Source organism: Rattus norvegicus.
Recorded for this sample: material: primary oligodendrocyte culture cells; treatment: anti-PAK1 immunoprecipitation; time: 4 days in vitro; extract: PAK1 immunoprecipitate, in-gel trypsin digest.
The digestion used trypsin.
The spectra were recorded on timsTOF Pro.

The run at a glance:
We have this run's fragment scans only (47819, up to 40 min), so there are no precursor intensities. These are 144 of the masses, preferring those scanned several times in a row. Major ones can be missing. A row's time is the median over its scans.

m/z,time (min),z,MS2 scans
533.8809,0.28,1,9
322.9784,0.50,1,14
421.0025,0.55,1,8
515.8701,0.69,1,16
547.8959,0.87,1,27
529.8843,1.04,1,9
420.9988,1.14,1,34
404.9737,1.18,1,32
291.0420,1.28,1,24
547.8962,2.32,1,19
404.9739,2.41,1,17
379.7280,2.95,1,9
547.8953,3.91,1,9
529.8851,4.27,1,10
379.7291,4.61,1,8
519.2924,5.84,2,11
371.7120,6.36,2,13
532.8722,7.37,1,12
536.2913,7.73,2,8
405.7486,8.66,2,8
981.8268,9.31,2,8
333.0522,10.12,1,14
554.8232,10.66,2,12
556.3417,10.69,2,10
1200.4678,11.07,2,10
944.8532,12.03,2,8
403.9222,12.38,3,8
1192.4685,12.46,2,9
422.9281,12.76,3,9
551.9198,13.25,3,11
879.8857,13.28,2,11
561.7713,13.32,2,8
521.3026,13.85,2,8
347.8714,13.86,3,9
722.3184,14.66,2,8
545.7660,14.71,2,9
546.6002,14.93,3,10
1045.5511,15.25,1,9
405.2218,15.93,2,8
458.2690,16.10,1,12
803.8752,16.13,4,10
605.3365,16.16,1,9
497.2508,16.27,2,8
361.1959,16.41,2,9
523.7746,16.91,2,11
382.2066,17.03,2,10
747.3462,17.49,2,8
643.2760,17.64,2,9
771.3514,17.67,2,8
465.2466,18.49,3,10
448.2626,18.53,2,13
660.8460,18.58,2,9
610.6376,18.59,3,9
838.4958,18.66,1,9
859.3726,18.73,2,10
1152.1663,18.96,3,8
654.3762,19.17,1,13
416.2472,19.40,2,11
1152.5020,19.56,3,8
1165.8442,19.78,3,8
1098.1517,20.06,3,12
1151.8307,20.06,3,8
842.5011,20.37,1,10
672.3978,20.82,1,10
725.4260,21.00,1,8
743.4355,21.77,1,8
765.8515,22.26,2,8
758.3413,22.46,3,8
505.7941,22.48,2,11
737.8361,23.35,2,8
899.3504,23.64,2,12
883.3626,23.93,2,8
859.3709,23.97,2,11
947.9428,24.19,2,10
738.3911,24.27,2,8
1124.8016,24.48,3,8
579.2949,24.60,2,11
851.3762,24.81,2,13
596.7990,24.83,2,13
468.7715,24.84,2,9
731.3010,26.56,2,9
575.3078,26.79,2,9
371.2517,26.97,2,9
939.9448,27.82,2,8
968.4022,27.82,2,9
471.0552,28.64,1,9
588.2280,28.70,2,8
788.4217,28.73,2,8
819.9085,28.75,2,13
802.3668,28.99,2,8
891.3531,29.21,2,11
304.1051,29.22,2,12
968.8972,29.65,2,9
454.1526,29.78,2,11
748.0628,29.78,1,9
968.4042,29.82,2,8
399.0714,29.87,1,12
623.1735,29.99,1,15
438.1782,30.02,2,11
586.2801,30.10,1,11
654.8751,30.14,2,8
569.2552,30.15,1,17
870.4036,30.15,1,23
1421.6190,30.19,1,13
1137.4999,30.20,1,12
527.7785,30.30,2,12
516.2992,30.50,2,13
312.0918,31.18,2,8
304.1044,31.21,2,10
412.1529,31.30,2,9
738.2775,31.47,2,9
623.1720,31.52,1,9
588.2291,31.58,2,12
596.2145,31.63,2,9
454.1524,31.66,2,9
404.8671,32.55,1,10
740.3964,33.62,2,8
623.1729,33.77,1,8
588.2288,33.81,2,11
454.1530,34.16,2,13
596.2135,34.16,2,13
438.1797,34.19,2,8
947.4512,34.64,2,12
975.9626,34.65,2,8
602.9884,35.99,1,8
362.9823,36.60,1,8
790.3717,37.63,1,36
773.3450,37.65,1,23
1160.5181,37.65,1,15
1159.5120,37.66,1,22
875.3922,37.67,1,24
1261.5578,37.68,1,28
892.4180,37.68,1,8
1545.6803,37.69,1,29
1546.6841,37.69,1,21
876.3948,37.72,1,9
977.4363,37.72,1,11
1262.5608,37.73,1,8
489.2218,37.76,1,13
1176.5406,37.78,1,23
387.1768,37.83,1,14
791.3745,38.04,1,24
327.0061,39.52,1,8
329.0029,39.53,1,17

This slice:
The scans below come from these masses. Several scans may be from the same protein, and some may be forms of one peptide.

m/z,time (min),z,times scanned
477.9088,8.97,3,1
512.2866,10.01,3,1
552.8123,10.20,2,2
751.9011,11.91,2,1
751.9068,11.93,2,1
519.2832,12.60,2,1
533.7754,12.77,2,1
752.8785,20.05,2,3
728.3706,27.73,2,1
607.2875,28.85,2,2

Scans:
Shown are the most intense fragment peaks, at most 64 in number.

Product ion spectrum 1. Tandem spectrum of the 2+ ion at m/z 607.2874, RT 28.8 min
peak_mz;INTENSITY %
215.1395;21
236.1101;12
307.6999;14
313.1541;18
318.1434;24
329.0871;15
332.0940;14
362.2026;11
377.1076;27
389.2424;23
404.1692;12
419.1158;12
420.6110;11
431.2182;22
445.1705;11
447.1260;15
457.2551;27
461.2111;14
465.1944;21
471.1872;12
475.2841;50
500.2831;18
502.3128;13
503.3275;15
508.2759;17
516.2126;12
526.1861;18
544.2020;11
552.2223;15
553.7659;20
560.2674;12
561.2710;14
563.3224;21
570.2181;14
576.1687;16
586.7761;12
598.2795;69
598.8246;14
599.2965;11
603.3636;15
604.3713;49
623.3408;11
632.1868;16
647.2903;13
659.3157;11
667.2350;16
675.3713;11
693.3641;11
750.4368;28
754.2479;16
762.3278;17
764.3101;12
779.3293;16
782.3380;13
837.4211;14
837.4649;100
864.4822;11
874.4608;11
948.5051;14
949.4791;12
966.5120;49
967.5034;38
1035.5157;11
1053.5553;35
Fragment ions: y3 at 389.24, y5 at 603.36, y6 at 750.44, y7 at 837.46, y8 at 966.51, y9 at 1053.56, b3 at 377.11, y8-H2O at 948.51, y8-NH3 at 949.48, y9-H2O at 1035.52, parent-H2O(2+) at 598.28, internal-ESFT at 465.19
Peptide matches:
#1 C(cam)SESFTLLEK	0.99
Protein: Serine/threonine-protein kinase DCLK2 (Dclk2, Q5MPA9)

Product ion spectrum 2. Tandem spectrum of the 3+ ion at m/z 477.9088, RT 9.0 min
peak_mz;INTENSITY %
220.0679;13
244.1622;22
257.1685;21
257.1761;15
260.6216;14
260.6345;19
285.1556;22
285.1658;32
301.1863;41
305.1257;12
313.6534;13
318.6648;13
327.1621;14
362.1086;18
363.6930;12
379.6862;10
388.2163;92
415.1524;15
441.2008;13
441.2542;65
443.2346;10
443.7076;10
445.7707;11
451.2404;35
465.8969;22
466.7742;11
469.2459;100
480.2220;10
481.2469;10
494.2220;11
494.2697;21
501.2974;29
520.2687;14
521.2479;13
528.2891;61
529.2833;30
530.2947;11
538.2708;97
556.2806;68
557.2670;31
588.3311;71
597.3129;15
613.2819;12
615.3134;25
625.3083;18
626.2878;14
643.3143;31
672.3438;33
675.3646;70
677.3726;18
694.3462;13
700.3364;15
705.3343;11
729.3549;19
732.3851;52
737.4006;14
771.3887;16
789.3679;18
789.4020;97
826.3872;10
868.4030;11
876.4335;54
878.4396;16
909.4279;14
Fragment ions: y2 at 244.16, y3 at 301.19, y4 at 388.22, y5 at 501.30, y6 at 588.33, y7 at 675.36, y8 at 732.39, y9 at 789.40, y10 at 876.43, b3 at 285.17, b5 at 469.25, b6 at 556.28, b7 at 643.31, b8 at 700.34, y9-H2O at 771.39, b5-H2O at 451.24, b6-H2O at 538.27, b7-H2O at 625.31, b7-NH3 at 626.29, b7-NH3(2+) at 313.65, b10-H2O at 826.39, b13-H2O(2+) at 557.27, a3 at 257.17, a5 at 441.25, a6 at 528.29, a7 at 615.31
Peptide matches:
#1 RGAPSSSGGSSISGPK	0.99
Protein: Serine/threonine-protein kinase DCLK2 (Dclk2, Q5MPA9)

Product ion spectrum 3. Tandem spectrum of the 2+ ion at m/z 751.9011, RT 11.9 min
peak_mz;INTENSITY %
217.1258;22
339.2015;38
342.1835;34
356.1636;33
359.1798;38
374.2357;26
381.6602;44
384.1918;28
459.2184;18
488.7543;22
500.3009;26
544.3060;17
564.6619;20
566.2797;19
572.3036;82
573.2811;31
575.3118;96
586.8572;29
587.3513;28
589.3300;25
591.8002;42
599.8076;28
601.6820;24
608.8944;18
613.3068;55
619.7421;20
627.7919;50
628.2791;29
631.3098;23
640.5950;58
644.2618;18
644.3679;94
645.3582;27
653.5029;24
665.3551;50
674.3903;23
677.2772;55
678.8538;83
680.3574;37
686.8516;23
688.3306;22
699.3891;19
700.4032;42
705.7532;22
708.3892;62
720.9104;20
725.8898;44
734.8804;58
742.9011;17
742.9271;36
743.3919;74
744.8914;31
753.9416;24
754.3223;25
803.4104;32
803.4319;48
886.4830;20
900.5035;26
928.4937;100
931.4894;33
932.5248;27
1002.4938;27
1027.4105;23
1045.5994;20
Fragment ions: y3 at 374.24, y5 at 575.31, y6 at 674.39, y7 at 803.43, y10(2+) at 586.86, y11(2+) at 644.37, y12(2+) at 708.39, b4 at 459.22, b5 at 572.30, b6 at 700.40, b8 at 928.49, b12(2+) at 678.85, y12-H2O(2+) at 699.39, b6-NH3(2+) at 342.18, b11-H2O(2+) at 613.31, a5 at 544.31, parent-H2O(2+) at 742.90, parent-NH3(2+) at 743.39
Peptide matches:
#1 SQDKLKEVSNNIK	0.99
Protein: Very-long-chain 3-oxoacyl-CoA reductase (Hsd17b12, Q6P7R8)

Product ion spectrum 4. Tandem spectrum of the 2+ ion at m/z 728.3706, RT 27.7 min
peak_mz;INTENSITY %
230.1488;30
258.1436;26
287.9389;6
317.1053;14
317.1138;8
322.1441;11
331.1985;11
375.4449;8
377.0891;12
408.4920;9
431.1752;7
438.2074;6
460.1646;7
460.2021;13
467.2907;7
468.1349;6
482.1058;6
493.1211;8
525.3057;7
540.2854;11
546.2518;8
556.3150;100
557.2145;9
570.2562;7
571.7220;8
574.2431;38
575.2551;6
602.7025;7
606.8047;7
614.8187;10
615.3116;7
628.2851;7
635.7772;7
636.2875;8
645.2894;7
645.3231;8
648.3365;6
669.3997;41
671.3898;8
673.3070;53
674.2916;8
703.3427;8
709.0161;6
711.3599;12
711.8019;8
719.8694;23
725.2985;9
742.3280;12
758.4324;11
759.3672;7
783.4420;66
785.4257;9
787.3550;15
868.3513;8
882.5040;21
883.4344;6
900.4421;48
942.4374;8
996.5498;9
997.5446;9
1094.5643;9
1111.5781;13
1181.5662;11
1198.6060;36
Fragment ions: y5 at 556.32, y6 at 669.40, y7 at 783.44, y8 at 882.50, y9 at 996.55, y10 at 1111.58, y11 at 1198.61, b2 at 258.14, b4 at 460.20, b5 at 574.24, b6 at 673.31, b7 at 787.36, b8 at 900.44, y10-NH3 at 1094.56, y11-NH3 at 1181.57, b5-NH3 at 557.21, a2 at 230.15, a5 at 546.25, parent-NH3(2+) at 719.87, internal-SDN at 317.11, y9 iso1 at 997.54
Peptide matches:
#1 (cam)-SLSDNVNLPQGVR	0.70
#2 something else	0.30
Protein: Serine/threonine-protein kinase DCLK2 (Dclk2, Q5MPA9), if the peptide is right

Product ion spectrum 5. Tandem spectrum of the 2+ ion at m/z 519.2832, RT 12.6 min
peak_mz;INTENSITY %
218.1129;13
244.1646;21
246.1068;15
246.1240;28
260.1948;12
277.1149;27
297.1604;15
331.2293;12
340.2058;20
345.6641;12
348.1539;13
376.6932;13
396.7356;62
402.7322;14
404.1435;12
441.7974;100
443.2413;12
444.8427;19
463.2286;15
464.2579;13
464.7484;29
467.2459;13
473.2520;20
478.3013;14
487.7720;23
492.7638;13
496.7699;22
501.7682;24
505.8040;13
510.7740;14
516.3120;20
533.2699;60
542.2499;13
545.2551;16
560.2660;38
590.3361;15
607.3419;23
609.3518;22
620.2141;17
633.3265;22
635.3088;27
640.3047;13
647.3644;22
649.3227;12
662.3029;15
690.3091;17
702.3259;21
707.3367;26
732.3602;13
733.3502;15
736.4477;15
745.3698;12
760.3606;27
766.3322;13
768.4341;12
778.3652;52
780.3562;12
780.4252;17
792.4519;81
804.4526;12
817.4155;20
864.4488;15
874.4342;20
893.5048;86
Fragment ions: y2 at 260.19, y3 at 331.23, y4 at 478.30, y5 at 607.34, y7 at 792.45, y7(2+) at 396.74, y8 at 893.50, b2 at 246.11, b5 at 560.27, b6 at 707.34, b7 at 778.37, b5-H2O at 542.25, b6-NH3 at 690.31, b7-H2O at 760.36, b8-NH3 at 874.43, a2 at 218.11, parent-NH3(2+) at 510.77, internal-EFA at 348.15
Peptide matches:
#1 (cam)-STGKEFALK	0.85
#2 something else	0.15
Protein: Serine/threonine-protein kinase DCLK2 (Dclk2, Q5MPA9)

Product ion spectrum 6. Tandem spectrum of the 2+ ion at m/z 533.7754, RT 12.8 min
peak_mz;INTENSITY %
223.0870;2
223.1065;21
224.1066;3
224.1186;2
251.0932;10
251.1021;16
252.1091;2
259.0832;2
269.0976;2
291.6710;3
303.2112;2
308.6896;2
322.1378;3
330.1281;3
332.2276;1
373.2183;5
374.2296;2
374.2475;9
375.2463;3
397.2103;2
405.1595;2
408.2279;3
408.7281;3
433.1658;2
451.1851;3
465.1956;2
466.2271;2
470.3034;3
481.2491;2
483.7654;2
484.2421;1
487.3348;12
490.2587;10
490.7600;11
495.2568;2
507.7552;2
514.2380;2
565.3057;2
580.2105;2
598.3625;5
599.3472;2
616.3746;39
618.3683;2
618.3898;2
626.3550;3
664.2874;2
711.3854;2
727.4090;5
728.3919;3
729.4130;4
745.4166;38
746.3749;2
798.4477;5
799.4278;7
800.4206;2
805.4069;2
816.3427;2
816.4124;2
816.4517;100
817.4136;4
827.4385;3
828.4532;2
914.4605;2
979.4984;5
Fragment ions: y2 at 303.21, y3 at 374.25, y4 at 487.33, y5 at 616.37, y5(2+) at 308.69, y6 at 745.42, y6(2+) at 373.22, y7 at 816.45, y7(2+) at 408.73, y8 at 979.50, y8(2+) at 490.26, b2 at 251.10, b3 at 322.14, b4 at 451.19, b5 at 580.21, y4-NH3 at 470.30, y5-H2O at 598.36, y5-NH3 at 599.35, y6-H2O at 727.41, y6-NH3 at 728.39, y7-H2O at 798.45, y7-NH3 at 799.43, y8-H2O(2+) at 481.25, b4-H2O at 433.17, a2 at 223.11, internal-AEE at 330.13, y8(2+) iso1 at 490.76
Peptide matches:
#1 SYAEELAKR	0.99
Protein: Very-long-chain 3-oxoacyl-CoA reductase (Hsd17b12, Q6P7R8)

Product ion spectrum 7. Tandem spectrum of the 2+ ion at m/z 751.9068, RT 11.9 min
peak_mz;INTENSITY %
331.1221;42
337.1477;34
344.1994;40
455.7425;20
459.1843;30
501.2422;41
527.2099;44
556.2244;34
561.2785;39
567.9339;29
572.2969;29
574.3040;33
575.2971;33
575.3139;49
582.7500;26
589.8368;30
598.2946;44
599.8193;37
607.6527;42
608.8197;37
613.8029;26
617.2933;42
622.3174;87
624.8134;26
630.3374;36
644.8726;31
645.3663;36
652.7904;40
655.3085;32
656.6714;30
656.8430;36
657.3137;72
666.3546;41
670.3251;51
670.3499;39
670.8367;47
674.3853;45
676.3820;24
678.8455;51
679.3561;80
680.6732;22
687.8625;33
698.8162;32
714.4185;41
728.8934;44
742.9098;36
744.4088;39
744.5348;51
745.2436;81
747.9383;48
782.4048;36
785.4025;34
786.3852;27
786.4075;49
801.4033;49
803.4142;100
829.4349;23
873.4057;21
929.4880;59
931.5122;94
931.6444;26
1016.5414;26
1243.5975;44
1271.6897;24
The same precursor as scan 3 and at about the same time. Recurring here: scan 3's b5, b12(2+), y5, y6 and y7.
Fragment ions: y5 at 575.31, y6 at 674.39, y7 at 803.41, y8 at 931.51, b3 at 331.12, b5 at 572.30, b7 at 829.43, b11 at 1243.60, b11(2+) at 622.32, b12(2+) at 678.85, y7-H2O at 785.40, y7-NH3 at 786.41, b8-H2O(2+) at 455.74, b11-NH3(2+) at 613.80, b12-NH3(2+) at 670.35, parent-H2O(2+) at 742.91
Peptide matches:
#1 SQDKLKEVSNNIK	0.99
Protein: Very-long-chain 3-oxoacyl-CoA reductase (Hsd17b12, Q6P7R8)

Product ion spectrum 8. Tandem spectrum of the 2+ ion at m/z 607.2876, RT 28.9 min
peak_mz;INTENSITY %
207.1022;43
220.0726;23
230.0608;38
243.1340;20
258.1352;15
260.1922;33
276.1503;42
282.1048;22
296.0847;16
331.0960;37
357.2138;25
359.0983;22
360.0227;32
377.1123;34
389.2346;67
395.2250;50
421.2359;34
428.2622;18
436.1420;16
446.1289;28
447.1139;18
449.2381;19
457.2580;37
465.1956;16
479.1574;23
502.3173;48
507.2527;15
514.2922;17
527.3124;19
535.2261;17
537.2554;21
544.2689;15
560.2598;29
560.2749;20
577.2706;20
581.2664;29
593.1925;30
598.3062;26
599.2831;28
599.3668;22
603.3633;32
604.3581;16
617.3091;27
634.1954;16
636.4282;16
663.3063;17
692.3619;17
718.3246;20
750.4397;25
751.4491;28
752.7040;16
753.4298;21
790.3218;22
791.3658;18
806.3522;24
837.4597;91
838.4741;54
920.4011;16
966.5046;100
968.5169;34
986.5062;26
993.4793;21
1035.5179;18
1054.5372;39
The same precursor as scan 1 and at about the same time. Recurring here: that scan's b3, y3, y5, y6, y7 and y8.
Fragment ions: y2 at 276.15, y3 at 389.23, y4 at 502.32, y5 at 603.36, y6 at 750.44, y7 at 837.46, y8 at 966.50, b3 at 377.11, y9-H2O at 1035.52, b2-H2O at 230.06, b3-H2O at 359.10, b4-H2O at 446.13, b5-H2O at 593.19, b8-H2O at 920.40, a2 at 220.07, internal-TLLE at 457.26, internal-ESFT at 465.20
Peptide matches:
#1 C(cam)SESFTLLEK	0.99
Protein: Serine/threonine-protein kinase DCLK2 (Dclk2, Q5MPA9)

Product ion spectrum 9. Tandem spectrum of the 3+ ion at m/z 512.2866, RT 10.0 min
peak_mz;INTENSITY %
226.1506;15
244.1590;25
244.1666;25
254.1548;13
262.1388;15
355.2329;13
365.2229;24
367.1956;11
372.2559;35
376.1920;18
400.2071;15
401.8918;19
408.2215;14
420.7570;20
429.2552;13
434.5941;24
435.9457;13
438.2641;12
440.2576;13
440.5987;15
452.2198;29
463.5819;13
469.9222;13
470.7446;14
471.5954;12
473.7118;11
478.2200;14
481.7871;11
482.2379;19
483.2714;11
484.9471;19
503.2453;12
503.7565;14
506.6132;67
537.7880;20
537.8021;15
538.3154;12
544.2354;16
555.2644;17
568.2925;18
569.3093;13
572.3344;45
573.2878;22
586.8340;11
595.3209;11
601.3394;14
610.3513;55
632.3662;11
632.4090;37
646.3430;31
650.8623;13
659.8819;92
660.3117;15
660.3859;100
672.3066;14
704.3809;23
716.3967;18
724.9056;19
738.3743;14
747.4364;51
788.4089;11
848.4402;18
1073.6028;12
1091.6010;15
Fragment ions: y2 at 244.17, y3 at 372.26, y5 at 632.41, y6 at 747.44, y7(2+) at 438.26, y8(2+) at 481.79, y9 at 1091.60, y10(2+) at 610.35, y11(2+) at 659.88, y11(3+) at 440.26, y12(3+) at 483.27, b5 at 573.29, b6 at 660.31, b7 at 788.41, b8(2+) at 452.22, b11(2+) at 646.34, y3-NH3 at 355.23, y6-H2O(2+) at 365.22, y7-H2O(2+) at 429.26, y9-H2O at 1073.60, y9-NH3(2+) at 537.80, y10-H2O(2+) at 601.34, b5-H2O at 555.26, parent-NH3(3+) at 506.61, y11(2+) iso1 at 660.39
Peptide matches:
#1 SEVKESKDFIKPK	0.99
Protein: Serine/threonine-protein kinase DCLK2 (Dclk2, Q5MPA9)

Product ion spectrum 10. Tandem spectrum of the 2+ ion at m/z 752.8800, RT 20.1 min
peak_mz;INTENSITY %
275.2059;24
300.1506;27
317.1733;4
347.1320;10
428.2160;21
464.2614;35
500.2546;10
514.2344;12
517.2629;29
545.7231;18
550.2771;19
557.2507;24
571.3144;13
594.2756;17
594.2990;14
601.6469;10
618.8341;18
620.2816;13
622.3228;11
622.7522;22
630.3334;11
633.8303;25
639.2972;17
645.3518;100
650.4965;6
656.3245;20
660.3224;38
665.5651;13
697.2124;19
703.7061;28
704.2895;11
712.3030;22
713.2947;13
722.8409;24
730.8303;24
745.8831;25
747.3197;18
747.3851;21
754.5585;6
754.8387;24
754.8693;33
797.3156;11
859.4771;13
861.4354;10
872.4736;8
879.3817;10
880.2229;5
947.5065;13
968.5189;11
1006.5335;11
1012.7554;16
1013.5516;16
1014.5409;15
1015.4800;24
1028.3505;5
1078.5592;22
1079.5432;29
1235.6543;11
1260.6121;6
Fragment ions: y6 at 645.35, y8 at 859.48, y9 at 1006.53, b3 at 300.15, b4 at 428.22, b7 at 747.32, y10-CH4SO at 1013.55, y11-H2O(2+) at 594.30
Peptide matches:
#1 ADLQAM(ox)TIPATQTK	0.90
Protein: Melanoma-associated antigen D1 (Maged2, Q9EPI7)

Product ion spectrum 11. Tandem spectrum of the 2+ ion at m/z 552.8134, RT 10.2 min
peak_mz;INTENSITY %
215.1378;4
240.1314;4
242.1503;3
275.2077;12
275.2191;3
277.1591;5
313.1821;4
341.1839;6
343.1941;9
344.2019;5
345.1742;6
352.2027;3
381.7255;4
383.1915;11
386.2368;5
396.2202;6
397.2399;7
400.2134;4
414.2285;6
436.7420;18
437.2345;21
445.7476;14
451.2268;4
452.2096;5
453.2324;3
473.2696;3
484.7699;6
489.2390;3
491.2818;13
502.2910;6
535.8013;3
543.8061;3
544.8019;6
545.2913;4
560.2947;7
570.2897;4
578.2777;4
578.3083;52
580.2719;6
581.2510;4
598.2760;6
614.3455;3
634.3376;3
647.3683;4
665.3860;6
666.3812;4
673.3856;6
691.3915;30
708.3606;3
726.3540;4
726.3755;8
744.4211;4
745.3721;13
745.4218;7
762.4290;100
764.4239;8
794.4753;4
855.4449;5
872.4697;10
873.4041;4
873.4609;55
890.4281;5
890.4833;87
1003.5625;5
Fragment ions: y2 at 275.21, y4 at 491.28, y5 at 578.31, y6 at 691.39, y7 at 762.43, y7(2+) at 381.73, y8 at 890.48, y8(2+) at 445.75, y9 at 1003.56, y9(2+) at 502.29, b2 at 215.14, b3 at 343.19, b4 at 414.23, b6 at 614.35, y3-H2O at 386.24, y4-H2O at 473.27, y5-H2O at 560.29, y6-H2O at 673.39, y7-H2O at 744.42, y8-H2O at 872.47, y8-NH3 at 873.46, y8-H2O(2+) at 436.74, y8-NH3(2+) at 437.23, b4-H2O at 396.22, parent-H2O(2+) at 543.81, internal-LQA at 313.18, internal-SEK at 345.17, internal-QALS at 400.21
Peptide matches:
#1 TLQALSSEKK	0.99
Protein: Serine/threonine-protein kinase DCLK2 (Dclk2, Q5MPA9)

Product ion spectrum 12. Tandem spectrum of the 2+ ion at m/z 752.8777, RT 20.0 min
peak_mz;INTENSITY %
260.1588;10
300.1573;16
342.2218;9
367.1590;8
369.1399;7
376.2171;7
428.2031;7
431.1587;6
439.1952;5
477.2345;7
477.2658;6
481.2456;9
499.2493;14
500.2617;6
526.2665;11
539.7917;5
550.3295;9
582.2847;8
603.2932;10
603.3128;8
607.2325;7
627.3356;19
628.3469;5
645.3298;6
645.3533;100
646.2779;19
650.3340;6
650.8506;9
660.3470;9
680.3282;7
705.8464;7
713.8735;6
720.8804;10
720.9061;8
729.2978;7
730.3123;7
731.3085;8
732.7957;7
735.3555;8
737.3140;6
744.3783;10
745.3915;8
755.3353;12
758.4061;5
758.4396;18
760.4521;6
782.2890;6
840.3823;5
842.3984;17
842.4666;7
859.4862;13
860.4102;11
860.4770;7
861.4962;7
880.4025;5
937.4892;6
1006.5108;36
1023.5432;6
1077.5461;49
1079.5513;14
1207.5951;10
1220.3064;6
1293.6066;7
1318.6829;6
Same precursor as scan 10 and at about the same time. Recurring here: scan 10's b3, y6, y8 and y9.
Fragment ions: y3 at 376.22, y4 at 477.27, y6 at 645.35, y7 at 758.44, y8 at 859.49, y9 at 1006.51, y10 at 1077.55, y11(2+) at 603.31, y12 at 1318.68, b3 at 300.16, b5 at 499.25, b6 at 646.28, b8 at 860.41, y6-H2O at 627.34, y8-NH3 at 842.47, y12-H2O(2+) at 650.85, b5-H2O at 481.25, b6-CH4SO at 582.28, b7-NH3 at 730.31, b8-H2O at 842.40, parent-CH4SO(2+) at 720.88, parent-NH3(2+) at 744.38
Peptide matches:
#1 ADLQAM(ox)TIPATQTK	0.99
Protein: Melanoma-associated antigen D1 (Maged2, Q9EPI7)

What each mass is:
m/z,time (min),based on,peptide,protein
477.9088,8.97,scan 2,RGAPSSSGGSSISGPK,Dclk2
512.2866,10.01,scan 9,SEVKESKDFIKPK,Dclk2
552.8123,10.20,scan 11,TLQALSSEKK,Dclk2
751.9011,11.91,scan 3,SQDKLKEVSNNIK,Hsd17b12
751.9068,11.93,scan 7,SQDKLKEVSNNIK,Hsd17b12
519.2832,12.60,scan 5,(cam)-STGKEFALK,Dclk2
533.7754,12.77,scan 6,SYAEELAKR,Hsd17b12
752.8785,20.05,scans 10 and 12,ADLQAM(ox)TIPATQTK,Maged2
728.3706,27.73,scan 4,(cam)-SLSDNVNLPQGVR (uncertain),"Dclk2, if the peptide is right"
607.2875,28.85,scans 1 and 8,C(cam)SESFTLLEK,Dclk2

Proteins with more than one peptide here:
- Scans 1, 2, 5, 8, 9 and 11: 5 peptides of Serine/threonine-protein kinase DCLK2 (Dclk2, Q5MPA9). These scans cover residues 25-40, 61-70, 184-196, 399-408 and 430-438 of its 767 residues. Scan 4 may belong here too.
- Scans 3, 6 and 7: 2 peptides of Very-long-chain 3-oxoacyl-CoA reductase (Hsd17b12, Q6P7R8). These scans cover residues 65-73 and 83-95 of its 312 residues.